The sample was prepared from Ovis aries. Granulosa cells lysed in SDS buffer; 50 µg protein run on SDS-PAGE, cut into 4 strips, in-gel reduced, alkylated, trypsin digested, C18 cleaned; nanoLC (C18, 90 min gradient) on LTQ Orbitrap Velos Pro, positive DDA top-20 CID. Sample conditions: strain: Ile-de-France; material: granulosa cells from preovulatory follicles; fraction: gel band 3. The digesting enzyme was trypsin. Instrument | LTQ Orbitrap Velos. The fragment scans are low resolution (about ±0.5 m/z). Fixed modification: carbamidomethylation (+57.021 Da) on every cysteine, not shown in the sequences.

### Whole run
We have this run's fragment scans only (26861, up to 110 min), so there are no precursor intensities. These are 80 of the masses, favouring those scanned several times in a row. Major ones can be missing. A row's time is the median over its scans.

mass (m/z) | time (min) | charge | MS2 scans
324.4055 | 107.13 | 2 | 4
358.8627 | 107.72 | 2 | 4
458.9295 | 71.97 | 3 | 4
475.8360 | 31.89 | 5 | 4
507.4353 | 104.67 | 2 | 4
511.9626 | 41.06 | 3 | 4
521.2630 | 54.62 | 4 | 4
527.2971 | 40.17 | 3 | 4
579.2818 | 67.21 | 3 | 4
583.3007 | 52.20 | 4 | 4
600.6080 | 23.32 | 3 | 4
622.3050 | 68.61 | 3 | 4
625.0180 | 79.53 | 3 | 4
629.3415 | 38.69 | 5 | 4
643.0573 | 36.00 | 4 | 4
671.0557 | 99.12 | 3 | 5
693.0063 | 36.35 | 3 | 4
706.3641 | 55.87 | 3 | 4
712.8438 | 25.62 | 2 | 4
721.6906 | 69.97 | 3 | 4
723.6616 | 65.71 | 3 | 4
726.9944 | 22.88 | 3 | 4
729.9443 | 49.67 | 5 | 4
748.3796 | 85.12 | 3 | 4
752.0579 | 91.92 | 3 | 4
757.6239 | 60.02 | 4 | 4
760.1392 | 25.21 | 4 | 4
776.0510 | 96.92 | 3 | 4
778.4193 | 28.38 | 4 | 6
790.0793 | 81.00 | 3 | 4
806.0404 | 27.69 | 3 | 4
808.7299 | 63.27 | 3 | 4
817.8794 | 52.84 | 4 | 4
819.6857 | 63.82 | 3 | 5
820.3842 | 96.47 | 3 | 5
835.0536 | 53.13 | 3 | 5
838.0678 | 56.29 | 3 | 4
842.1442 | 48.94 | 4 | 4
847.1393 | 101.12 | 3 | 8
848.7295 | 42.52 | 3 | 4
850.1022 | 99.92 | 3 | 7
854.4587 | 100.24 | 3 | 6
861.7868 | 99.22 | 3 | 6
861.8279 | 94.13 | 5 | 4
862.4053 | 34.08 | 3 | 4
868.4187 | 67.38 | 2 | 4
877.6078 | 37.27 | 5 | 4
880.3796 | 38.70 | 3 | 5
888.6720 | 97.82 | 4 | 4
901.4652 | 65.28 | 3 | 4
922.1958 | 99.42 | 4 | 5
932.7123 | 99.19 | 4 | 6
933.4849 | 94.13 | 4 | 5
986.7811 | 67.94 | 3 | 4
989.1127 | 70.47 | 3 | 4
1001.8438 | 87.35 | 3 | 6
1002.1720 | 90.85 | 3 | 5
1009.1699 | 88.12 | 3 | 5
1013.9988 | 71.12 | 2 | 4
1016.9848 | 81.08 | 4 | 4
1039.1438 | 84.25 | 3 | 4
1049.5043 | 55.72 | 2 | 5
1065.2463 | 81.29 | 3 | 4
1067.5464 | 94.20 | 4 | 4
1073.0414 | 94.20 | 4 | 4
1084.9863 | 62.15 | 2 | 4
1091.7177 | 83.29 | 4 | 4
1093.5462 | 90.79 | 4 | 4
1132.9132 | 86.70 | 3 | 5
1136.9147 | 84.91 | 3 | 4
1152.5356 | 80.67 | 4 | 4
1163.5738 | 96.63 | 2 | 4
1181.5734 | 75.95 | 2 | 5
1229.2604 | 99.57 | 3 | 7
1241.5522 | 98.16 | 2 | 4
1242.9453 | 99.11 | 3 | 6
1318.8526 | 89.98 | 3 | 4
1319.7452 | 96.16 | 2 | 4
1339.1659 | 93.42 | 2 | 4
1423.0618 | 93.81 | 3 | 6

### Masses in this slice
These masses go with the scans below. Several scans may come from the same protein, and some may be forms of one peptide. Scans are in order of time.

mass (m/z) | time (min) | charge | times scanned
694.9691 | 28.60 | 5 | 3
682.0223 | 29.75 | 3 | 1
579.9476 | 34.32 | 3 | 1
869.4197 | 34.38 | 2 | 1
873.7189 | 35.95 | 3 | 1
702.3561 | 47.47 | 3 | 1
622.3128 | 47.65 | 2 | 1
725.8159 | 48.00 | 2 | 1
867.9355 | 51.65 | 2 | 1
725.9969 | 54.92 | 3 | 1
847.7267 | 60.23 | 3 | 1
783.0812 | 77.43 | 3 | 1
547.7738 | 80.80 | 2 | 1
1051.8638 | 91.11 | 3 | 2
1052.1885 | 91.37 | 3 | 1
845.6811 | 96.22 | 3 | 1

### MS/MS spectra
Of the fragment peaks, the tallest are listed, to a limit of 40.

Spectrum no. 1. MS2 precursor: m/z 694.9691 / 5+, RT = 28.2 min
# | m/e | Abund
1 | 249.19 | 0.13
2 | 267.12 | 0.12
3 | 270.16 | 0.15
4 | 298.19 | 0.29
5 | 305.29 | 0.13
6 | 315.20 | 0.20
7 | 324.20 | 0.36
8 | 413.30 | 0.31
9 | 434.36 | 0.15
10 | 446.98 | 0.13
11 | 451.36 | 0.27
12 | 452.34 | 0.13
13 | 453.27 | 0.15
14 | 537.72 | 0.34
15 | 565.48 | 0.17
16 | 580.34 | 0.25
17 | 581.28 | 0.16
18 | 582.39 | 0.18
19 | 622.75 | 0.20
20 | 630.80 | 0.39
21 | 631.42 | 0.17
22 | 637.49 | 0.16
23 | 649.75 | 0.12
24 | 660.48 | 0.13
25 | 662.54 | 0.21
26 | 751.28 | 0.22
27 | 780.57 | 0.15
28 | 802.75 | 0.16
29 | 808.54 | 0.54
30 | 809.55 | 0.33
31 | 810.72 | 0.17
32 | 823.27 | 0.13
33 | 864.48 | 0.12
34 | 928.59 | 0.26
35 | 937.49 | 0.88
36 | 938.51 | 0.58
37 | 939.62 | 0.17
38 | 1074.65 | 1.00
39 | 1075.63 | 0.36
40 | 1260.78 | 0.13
Proposed sequence: no reliable match

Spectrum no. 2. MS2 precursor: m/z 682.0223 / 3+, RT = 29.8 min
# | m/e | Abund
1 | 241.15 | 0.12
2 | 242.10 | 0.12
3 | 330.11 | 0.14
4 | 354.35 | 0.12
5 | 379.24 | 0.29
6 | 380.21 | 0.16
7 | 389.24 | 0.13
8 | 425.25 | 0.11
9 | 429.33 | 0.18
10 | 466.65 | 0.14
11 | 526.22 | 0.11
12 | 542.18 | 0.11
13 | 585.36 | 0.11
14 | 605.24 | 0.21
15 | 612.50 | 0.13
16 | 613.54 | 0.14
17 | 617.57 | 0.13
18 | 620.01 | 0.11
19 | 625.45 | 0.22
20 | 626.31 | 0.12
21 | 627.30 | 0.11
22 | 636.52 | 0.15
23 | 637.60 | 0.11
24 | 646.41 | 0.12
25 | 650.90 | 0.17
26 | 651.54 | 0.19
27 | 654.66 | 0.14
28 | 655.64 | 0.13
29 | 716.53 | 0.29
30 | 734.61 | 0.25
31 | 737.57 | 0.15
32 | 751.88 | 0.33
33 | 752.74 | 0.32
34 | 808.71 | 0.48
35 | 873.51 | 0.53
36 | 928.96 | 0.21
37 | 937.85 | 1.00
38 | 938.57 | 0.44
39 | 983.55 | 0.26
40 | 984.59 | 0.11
Proposed sequence: VAEELALEQAKKESENQK 0.90
Protein: Coiled-coil-helix-coiled-coil-helix domain containing 3 (CHCHD3, A0AC11ALU9)
Identified fragments: y16++ at 937.85; y14++ at 808.71; y13++ at 751.88; b9 at 983.55; y6 at 734.61; y5 at 605.24; b4 at 429.33; b6 at 613.54; y3 at 389.24; b5 at 542.18; b9 13C at 984.59

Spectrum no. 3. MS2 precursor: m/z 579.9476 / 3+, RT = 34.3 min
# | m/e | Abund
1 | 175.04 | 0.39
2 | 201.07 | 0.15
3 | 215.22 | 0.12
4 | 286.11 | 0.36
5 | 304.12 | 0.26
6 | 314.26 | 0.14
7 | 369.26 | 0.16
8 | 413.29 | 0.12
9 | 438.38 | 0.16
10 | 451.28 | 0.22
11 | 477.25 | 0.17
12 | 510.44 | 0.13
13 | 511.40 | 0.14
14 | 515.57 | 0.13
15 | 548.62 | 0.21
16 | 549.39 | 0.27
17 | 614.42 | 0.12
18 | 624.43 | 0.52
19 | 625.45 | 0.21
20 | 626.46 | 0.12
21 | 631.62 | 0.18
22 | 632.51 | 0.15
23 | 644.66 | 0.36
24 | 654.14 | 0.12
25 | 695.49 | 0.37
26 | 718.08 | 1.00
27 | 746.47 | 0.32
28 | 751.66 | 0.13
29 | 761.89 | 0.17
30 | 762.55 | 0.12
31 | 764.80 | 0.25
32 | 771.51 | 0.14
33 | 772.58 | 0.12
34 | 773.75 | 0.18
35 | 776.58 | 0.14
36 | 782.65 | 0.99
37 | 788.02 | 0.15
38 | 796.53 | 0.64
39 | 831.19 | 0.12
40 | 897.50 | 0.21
Proposed sequence: SSEFYKVTTEQYQK 0.99
Protein: Coiled-coil-helix-coiled-coil-helix domain containing 3 (CHCHD3, A0AC11ALU9)
Identified fragments: y11++ at 718.08; y12++ at 782.65; y6 or b13++ at 796.53; b2 at 175.04; y5 at 695.49; b3-H2O at 286.11; y10++ at 644.66; y4-NH3 at 549.39; b3 at 304.12; b4 at 451.28; y7 at 897.50; y3 at 438.38; b5 at 614.42

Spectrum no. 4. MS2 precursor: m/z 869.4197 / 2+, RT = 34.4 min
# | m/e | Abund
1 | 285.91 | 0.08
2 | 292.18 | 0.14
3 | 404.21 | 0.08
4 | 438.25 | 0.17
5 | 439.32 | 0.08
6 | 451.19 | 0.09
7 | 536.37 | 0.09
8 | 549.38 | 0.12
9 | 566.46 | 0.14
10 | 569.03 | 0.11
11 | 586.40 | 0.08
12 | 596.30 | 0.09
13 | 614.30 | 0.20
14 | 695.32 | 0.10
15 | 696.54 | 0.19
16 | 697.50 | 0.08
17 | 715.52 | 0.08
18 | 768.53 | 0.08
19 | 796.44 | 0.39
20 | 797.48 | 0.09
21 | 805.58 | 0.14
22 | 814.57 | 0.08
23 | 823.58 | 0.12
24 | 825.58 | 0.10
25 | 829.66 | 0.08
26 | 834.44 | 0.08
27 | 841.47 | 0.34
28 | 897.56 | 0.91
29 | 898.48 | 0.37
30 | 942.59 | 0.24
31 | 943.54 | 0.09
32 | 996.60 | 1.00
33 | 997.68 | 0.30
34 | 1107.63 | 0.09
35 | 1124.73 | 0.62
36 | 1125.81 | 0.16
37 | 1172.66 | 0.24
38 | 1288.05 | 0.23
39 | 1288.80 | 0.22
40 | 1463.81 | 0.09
Same neutral mass as scan 3, at another charge and at about the same time. The peaks in common include scan 3's b4, b5, y3, y5 and y7.
Proposed sequence: SSEFYKVTTEQYQK 0.99
Protein: Coiled-coil-helix-coiled-coil-helix domain containing 3 (CHCHD3, A0AC11ALU9)
Identified fragments: y8 at 996.60; y7 at 897.56; y9 at 1124.73; y6 at 796.44; y7 13C at 898.48; b7 at 841.47; y8 13C at 997.68; b10 at 1172.66; b8 at 942.59; b5 at 614.30; y3 at 438.25; y9 13C at 1125.81; y4 at 566.46; b7-H2O at 823.58; y4-NH3 at 549.38; y5 at 695.32; b8 13C at 943.54; y9-NH3 at 1107.63; b12 at 1463.81; b5-H2O at 596.30; y6 13C at 797.48; b4 at 451.19; a5 at 586.40

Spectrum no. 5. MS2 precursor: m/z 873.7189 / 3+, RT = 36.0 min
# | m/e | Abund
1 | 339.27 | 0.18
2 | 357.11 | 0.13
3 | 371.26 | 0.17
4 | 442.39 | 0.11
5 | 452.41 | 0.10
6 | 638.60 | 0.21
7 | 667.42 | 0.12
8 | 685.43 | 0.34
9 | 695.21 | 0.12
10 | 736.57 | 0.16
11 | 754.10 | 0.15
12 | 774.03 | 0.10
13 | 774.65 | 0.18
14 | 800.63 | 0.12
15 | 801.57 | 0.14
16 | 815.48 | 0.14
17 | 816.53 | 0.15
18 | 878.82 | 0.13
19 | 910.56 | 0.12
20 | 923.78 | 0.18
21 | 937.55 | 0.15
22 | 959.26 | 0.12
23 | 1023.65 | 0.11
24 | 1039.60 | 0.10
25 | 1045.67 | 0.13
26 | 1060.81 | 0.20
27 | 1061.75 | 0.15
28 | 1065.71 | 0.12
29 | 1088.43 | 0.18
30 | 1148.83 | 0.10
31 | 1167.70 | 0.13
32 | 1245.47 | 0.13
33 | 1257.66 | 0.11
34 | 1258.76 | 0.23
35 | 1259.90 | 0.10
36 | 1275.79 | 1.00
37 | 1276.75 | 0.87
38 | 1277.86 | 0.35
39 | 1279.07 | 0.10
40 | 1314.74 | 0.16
Proposed sequence: SASAQEEASEASPEEAPGHSYESLR 0.90
Protein: Galectin-4 (JEQ12_005276, A0A836CVS0)
Identified fragments: b7-H2O at 685.43; y17++ at 923.78; y20++ at 1088.43; y13++ at 736.57; y15++ at 815.48; b13 or y11 at 1245.47; y9 at 1045.67; y18++ at 959.26; y5 at 667.42; y19++ at 1023.65; y24-H2O++ at 1257.66

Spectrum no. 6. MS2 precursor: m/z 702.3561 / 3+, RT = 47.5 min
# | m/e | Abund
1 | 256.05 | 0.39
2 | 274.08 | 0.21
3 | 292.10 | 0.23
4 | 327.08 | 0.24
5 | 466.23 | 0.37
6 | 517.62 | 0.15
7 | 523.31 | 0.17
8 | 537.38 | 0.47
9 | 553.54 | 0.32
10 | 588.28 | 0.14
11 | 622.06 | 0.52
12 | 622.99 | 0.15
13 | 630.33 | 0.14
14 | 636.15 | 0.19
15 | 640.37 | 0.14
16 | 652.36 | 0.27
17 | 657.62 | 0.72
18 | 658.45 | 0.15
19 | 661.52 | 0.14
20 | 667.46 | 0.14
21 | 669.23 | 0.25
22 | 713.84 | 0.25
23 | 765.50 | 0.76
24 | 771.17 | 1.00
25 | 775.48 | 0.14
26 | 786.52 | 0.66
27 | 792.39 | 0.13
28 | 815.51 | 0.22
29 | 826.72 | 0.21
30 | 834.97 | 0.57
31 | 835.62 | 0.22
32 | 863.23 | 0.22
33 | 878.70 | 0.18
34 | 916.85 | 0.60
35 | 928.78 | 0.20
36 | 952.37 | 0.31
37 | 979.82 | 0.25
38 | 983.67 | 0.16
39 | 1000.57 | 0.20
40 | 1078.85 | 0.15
Proposed sequence: DSAYQNIAHYRPISNISR 0.99
Protein: LEM domain-containing protein (JEQ12_020189, A0A835ZIP8)
Identified fragments: y13++ at 771.17; b13++ at 765.50; y11++ at 657.62; y7 at 786.52; y15++ at 916.85; y14++ at 834.97; y10++ at 622.06; b3-H2O at 256.05; y9++ at 553.54; y16++ at 952.37; y12++ at 713.84; b8 at 863.23; b3 at 274.08; b9 at 1000.57; b7 at 792.39

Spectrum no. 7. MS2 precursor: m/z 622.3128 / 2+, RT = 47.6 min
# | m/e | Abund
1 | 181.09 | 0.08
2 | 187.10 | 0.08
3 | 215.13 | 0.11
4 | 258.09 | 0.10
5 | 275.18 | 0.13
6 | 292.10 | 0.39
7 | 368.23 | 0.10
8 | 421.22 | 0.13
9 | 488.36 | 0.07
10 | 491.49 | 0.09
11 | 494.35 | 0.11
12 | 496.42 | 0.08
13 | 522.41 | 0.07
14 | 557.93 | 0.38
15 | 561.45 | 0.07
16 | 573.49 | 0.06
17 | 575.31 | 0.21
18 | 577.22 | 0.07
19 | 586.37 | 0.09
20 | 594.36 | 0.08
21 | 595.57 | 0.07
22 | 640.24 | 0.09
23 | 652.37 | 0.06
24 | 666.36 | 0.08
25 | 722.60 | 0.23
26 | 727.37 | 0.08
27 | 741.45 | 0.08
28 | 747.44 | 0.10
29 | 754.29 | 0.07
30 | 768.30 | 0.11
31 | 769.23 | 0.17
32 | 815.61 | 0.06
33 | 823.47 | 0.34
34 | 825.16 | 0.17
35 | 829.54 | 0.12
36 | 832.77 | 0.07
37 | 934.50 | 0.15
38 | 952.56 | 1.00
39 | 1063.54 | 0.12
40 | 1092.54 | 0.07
Proposed sequence: YQETFSVIEK 0.99
Protein: Galectin-4 (JEQ12_005276, A0A836CVS0)
Identified fragments: y8 at 952.56; b2 at 292.10; y7 at 823.47; y6 at 722.60; y5 at 575.31; y8-H2O at 934.50; b2-NH3 at 275.18; b3 at 421.22; y9-NH3 at 1063.54; a4 at 494.35; y2-H2O at 258.09; b4 at 522.41; y4 at 488.36; b5-NH3 at 652.37

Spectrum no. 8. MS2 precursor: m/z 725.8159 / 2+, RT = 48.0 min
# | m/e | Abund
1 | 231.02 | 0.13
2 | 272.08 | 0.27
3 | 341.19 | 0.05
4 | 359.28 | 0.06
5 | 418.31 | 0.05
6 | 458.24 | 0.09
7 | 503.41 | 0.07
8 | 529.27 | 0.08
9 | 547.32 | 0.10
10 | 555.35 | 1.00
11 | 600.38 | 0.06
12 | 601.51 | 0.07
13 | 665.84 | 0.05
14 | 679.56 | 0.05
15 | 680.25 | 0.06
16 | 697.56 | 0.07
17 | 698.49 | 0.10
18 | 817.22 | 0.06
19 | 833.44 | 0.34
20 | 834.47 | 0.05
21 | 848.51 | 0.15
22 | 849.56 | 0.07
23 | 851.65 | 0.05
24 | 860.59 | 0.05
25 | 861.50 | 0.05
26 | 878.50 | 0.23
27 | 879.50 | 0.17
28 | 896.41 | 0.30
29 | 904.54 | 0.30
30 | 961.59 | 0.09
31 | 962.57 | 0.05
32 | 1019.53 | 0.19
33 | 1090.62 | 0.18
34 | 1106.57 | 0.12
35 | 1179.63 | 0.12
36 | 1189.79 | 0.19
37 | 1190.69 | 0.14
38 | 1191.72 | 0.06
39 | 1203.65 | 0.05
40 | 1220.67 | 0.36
Proposed sequence: TENSDADYPWPR 0.99
Protein: Uroplakin-1b (JEQ12_001385, A0A836D8I8)
Identified fragments: y4 at 555.35; y10 at 1220.67; y6 at 833.44; b8 at 896.41; y7 at 904.54; y2 at 272.08; b8-H2O at 878.50; y8 at 1019.53; b2 at 231.02; b10 at 1179.63; y9 at 1106.57; b5 at 547.32; y3 at 458.24; b5-H2O at 529.27; b6-H2O at 600.38; y10-NH3 at 1203.65; y6 13C at 834.47

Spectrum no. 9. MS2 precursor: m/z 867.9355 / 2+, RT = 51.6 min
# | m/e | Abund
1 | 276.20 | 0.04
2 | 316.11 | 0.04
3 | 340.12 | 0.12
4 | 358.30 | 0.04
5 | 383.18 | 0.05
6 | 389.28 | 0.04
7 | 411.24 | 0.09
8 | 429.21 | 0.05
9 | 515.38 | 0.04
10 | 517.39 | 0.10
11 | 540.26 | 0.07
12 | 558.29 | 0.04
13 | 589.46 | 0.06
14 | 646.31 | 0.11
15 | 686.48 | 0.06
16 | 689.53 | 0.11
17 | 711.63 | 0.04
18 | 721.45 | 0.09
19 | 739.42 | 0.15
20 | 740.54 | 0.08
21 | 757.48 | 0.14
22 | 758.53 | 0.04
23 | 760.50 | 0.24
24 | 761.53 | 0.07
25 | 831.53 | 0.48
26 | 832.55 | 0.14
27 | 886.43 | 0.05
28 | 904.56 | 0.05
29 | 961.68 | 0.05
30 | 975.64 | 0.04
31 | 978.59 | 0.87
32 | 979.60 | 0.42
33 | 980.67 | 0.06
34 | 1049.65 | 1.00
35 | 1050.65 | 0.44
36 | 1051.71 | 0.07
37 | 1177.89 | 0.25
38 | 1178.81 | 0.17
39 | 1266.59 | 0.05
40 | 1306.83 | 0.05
Proposed sequence: ELDAEKAFANEQLTR 0.99
Protein: Coiled-coil-helix-coiled-coil-helix domain containing 3 (CHCHD3, A0AC11ALU9)
Identified fragments: y9 at 1049.65; y8 at 978.59; y7 at 831.53; y9 13C at 1050.65; y8 13C at 979.60; y10 at 1177.89; y6 at 760.50; y10 13C at 1178.81; b7-H2O at 739.42; y7 13C at 832.55; b7 at 757.48; b3-H2O at 340.12; y5 at 646.31; y12++ at 689.53; y4 at 517.39; b4-H2O at 411.24; b13-H2O++ at 721.45; y6 13C at 761.53; b5-H2O at 540.26; y10++ at 589.46; b6 at 686.48; y8-NH3 at 961.68; b8 at 904.56; b8-H2O at 886.43; b4 at 429.21; y11 at 1306.83; b7 13C at 758.53; b5 at 558.29; y3 at 389.28; y2 at 276.20; b3 at 358.30; b9 at 975.64

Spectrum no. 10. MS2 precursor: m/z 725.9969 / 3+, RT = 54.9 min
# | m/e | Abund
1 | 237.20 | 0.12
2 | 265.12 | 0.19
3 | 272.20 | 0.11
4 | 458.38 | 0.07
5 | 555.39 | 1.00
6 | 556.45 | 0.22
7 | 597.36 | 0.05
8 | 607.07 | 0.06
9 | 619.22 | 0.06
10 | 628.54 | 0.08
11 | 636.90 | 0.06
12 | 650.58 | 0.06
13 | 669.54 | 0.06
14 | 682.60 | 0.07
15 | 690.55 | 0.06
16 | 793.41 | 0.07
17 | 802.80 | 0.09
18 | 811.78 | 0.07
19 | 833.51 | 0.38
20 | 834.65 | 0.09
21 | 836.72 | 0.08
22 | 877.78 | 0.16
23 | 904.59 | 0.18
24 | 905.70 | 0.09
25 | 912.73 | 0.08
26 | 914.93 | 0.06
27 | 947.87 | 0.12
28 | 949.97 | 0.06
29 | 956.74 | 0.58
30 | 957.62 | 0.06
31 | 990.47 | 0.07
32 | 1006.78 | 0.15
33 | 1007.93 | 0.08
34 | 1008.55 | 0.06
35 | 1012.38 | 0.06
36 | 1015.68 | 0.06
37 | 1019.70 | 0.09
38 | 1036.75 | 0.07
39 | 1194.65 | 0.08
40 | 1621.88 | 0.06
Against scan 8, the neutral mass is about 725.35 Da heavier. Shared peaks include scan 8's y2, y3, y4, y6, y7 and y8. Moved by the same mass: scan 8's b8 to 1621.88 (b14 here).
Proposed sequence: YTSAFRTENSDADYPWPR 0.99
Protein: Uroplakin-1b (JEQ12_001385, A0A836D8I8)
Identified fragments: y4 at 555.39; y16++ at 956.74; y6 at 833.51; y4 13C at 556.45; b2 at 265.12; y7 at 904.59; y14++ at 877.78; y17++ at 1006.78; a2 at 237.20; y16-H2O++ or y16-NH3++ at 947.87; y2 at 272.20; y8 at 1019.70; y6 13C at 834.65; b14-H2O++ or b14-NH3++ at 802.80; y7 13C at 905.70; y3 at 458.38; b14++ at 811.78; b14 at 1621.88; b11++ at 636.90

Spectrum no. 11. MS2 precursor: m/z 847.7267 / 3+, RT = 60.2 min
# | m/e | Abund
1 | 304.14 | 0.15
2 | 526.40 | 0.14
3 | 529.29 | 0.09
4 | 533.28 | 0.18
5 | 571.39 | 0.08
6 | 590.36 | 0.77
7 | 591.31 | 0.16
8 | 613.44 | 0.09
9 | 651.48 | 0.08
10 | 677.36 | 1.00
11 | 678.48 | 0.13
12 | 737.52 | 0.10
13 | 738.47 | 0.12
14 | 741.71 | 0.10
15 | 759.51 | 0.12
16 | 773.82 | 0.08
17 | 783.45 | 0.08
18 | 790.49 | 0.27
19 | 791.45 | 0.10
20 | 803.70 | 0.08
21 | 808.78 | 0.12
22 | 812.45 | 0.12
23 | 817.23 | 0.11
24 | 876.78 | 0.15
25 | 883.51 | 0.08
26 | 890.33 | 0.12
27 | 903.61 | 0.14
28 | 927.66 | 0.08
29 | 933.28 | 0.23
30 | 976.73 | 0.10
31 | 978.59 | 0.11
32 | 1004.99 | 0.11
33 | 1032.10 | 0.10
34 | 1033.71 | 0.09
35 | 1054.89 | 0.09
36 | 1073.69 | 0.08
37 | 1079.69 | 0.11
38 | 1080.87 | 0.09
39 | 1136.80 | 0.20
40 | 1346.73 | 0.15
Proposed sequence: LGVPGYYHNQGCYELISGPM[Oxidation]NR 0.90
Protein: Uroplakin-1b (JEQ12_001385, A0A836D8I8)
Identified fragments: y6 at 677.36; y5 at 590.36; y7 at 790.49; b16++ at 933.28; y19++ at 1136.80; y4 at 533.28; y5 13C at 591.31; b15++ at 876.78; b12 at 1346.73; y8 at 903.61; b18++ at 1004.99; b17++ at 976.73; y7 13C at 791.45

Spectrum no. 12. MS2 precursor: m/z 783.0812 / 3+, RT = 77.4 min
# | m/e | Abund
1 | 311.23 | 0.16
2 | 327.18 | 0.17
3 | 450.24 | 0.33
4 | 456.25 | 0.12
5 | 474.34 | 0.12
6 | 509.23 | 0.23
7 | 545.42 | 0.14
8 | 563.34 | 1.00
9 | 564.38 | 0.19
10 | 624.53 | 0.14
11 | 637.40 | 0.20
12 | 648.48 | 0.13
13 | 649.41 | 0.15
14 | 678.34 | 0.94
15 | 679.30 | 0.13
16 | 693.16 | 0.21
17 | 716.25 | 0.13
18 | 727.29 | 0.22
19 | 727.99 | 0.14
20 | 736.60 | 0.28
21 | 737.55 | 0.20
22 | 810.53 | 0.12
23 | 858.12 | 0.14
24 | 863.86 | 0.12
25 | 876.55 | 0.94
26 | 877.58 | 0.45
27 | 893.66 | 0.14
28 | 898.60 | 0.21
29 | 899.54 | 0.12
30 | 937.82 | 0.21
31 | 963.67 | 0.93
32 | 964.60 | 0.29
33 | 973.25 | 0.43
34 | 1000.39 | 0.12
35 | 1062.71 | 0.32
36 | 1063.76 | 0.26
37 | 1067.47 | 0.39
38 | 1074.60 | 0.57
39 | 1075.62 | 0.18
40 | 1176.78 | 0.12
Proposed sequence: LTGMAFRVPTPNVSVVDLTCR[Methyl] 0.80; LTGMAFRVPTPNVSVVD[Methyl]LTCR 0.05
The doubt is over which residue is modified.
Protein: Glyceraldehyde-3-phosphate dehydrogenase (GAPDH, Q28554)
Identified fragments (first sequence): y4 at 563.34; b8 or y7 at 876.55; y5 at 678.34; y8 at 963.67; b10 at 1074.60; y17++ at 973.25; y19++ at 1067.47; y3 at 450.24; y9 at 1062.71; y8 13C at 964.60; y13++ or b14++ at 736.60; y9 13C at 1063.76; y16++ at 937.82; b13++ at 693.16; y11++ at 637.40; y4 13C at 564.38; b10 13C at 1075.62; b6++ at 311.23; y17+++ at 649.41; y4-H2O at 545.42; y5 13C at 679.30; y10 at 1176.78; y15++ at 863.86; b19++ at 1000.39; b5-H2O at 456.25; b5 at 474.34

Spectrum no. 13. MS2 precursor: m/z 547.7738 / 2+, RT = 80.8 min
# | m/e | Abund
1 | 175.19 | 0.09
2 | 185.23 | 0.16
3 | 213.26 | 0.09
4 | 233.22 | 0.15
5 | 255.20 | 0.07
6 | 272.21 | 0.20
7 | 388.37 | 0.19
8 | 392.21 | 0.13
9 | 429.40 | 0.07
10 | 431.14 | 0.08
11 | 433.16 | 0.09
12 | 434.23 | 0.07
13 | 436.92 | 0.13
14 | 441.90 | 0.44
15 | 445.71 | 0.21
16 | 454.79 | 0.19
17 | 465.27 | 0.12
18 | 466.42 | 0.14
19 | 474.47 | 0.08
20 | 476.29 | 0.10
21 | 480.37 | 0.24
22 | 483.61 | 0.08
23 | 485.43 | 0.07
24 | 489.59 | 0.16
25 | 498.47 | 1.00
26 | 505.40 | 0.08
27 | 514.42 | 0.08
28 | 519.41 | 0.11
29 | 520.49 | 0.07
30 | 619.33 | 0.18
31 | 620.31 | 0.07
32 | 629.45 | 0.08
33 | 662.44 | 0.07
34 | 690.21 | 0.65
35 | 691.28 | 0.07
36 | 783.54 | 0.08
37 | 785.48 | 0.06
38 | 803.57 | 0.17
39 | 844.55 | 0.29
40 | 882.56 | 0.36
Proposed sequence: VLPGVDALSSV with a calcium ion in place of two protons (+37.947 Da) (unlocalised) 0.90
Protein: Phosphoglycerate kinase (PGK1, B7TJ13)
Identified fragments: b7 at 690.21; y9 at 882.56; b6 at 619.33; b8 at 803.57; a2 at 185.23; b5 at 466.42; y5 at 476.29; b2 at 213.26; y6 at 629.45; b7 13C at 691.28; a7 at 662.44; b6 13C at 620.31

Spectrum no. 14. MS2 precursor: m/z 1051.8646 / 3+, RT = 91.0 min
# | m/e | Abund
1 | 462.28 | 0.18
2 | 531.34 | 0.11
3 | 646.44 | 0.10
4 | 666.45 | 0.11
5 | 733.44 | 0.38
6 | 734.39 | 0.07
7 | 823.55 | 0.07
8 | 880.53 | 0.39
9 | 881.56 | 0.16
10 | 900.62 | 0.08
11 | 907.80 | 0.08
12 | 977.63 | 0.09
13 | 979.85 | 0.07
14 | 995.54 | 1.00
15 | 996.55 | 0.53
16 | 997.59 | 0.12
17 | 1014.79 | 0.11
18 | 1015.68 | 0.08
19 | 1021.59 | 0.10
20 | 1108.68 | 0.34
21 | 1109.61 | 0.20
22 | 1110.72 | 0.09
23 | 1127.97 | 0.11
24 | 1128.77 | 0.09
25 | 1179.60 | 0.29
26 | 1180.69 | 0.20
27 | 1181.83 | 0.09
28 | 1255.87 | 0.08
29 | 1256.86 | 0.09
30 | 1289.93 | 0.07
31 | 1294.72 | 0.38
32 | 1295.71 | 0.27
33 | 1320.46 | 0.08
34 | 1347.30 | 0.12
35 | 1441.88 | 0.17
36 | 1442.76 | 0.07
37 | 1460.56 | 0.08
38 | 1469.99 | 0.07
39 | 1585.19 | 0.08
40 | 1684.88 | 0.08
Proposed sequence: GYKIPVIENLGATLDQFDAIDFSDNEIR 0.99
Protein: U2A'/phosphoprotein 32 family A C-terminal domain-containing protein (JEQ12_007817, A0A835ZYN3)
Identified fragments: y8 at 995.54; y8 13C at 996.55; y7 at 880.53; y6 at 733.44; y11 at 1294.72; y9 at 1108.68; y10 at 1179.60; y11 13C at 1295.71; y10 13C at 1180.69; y9 13C at 1109.61; b4 at 462.28; y12 at 1441.88; y7 13C at 881.56; b9 or b19-H2O++ at 1014.79; y20++ or b10 at 1127.97; y4 at 531.34; y5 at 646.44; y8-H2O at 977.63; b12 at 1255.87; y14 at 1684.88; b8 at 900.62; b15 at 1585.19; y6 13C at 734.39; y12 13C at 1442.76; b14 at 1469.99

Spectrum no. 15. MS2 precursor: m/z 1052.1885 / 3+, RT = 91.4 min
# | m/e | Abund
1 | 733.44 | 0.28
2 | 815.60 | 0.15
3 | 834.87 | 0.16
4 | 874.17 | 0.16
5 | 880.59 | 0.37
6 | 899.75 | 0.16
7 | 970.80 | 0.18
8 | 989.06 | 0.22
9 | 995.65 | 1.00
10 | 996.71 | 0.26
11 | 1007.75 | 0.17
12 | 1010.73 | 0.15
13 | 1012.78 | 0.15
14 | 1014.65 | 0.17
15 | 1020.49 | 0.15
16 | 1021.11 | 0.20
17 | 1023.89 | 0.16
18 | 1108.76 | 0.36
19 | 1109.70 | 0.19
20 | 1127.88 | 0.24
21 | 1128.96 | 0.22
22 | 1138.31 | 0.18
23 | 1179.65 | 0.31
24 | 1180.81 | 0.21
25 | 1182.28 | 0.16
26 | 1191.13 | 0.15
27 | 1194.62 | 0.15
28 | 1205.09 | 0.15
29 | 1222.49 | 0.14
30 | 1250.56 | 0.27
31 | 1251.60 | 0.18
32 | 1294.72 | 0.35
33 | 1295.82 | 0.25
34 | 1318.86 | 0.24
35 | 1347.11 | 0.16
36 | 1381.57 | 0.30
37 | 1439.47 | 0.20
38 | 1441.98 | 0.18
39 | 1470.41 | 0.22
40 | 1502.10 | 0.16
Relative to scan 14, the neutral mass is about 0.97 Da heavier. Recurring here: scan 14's y6, y7, y8, y9, y10, y11 and y12.
Proposed sequence: GYKIPVIEN[Deamidated]LGATLDQFDAIDFSDNEIR 0.55; GYKIPVIENLGATLDQ[Deamidated]FDAIDFSDNEIR 0.30; other 0.15
The doubt is over which residue is modified.
Protein: U2A'/phosphoprotein 32 family A C-terminal domain-containing protein (JEQ12_007817, A0A835ZYN3), if the peptide is right
Identified fragments (first sequence): y8 at 995.65; y7 at 880.59; y9 at 1108.76; y11 at 1294.72; y10 at 1179.65; y6 at 733.44; y8 13C at 996.71; y11 13C at 1295.82; y10 13C at 1180.81; y9 13C at 1109.70; b21++ at 1138.31; y12 at 1441.98; y15++ at 899.75

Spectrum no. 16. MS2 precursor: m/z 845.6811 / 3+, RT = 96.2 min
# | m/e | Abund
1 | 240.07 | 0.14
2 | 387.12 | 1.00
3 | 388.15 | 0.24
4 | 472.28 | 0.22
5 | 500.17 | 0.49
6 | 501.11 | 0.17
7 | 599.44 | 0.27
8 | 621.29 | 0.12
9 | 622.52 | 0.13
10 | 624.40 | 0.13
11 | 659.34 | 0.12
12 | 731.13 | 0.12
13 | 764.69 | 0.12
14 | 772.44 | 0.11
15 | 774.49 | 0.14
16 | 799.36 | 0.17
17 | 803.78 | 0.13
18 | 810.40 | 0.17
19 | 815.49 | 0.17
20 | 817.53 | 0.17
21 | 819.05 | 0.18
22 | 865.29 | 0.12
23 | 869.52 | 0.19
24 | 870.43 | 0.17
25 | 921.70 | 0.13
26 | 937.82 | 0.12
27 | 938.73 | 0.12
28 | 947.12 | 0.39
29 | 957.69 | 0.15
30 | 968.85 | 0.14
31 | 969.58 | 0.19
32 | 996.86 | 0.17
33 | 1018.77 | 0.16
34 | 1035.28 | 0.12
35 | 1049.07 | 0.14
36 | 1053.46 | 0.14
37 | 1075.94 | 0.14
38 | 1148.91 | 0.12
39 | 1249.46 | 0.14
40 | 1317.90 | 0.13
Proposed sequence: QGAEDADSGNESRSGGEDTHVCEK 0.60; other 0.40
Protein: Spalt like transcription factor 3 (SALL3, A0AC11D1R0), if the peptide is right
Identified fragments: y6++ at 387.12; b17-H2O++ at 815.49; b8 at 774.49; b3-NH3 at 240.07; y13++ or b15++ at 731.13; b13++ or a7 at 659.34

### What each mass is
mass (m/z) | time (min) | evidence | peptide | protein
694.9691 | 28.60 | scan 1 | no label | -
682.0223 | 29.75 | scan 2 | VAEELALEQAKKESENQK | CHCHD3
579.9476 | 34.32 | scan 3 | SSEFYKVTTEQYQK | CHCHD3
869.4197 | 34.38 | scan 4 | SSEFYKVTTEQYQK | CHCHD3
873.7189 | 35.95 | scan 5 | SASAQEEASEASPEEAPGHSYESLR | Galectin-4 (A0A836CVS0)
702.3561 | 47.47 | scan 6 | DSAYQNIAHYRPISNISR | LEM domain-containing protein (A0A835ZIP8)
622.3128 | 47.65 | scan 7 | YQETFSVIEK | Galectin-4 (A0A836CVS0)
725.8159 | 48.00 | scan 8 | TENSDADYPWPR | Uroplakin-1b (A0A836D8I8)
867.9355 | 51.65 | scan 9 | ELDAEKAFANEQLTR | CHCHD3
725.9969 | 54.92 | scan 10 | YTSAFRTENSDADYPWPR | Uroplakin-1b (A0A836D8I8)
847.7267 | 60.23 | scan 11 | LGVPGYYHNQGCYELISGPM[Oxidation]NR | Uroplakin-1b (A0A836D8I8)
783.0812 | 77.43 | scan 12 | LTGMAFRVPTPNVSVVDLTCR[Methyl] (site uncertain) | GAPDH
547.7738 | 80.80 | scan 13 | VLPGVDALSSV, carrying a calcium ion in place of two protons (+37.947 Da) at an undetermined site | PGK1
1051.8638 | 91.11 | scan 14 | GYKIPVIENLGATLDQFDAIDFSDNEIR | U2A'/phosphoprotein 32 family A C-terminal domain-containing protein (A0A835ZYN3)
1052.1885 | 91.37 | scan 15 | GYKIPVIEN[Deamidated]LGATLDQFDAIDFSDNEIR (uncertain) | U2A'/phosphoprotein 32 family A C-terminal domain-containing protein (A0A835ZYN3), if the peptide is right
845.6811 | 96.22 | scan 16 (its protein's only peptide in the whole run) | QGAEDADSGNESRSGGEDTHVCEK (uncertain) | SALL3, if the peptide is right (rests on one peptide)

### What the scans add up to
- Scans 2, 3, 4 and 9: 3 peptides of Coiled-coil-helix-coiled-coil-helix domain containing 3 (CHCHD3, A0AC11ALU9). These scans cover residues 66-83, 90-104 and 157-170 of its 232 residues.
- Scans 5 and 7: 2 peptides of Galectin-4 (JEQ12_005276, A0A836CVS0). These scans cover residues 546-570 and 660-669 of its 1125 residues.
- Scans 8, 10 and 11: 3 peptides of Uroplakin-1b (JEQ12_001385, A0A836D8I8). These scans cover residues 676-693 and 712-733 of its 765 residues.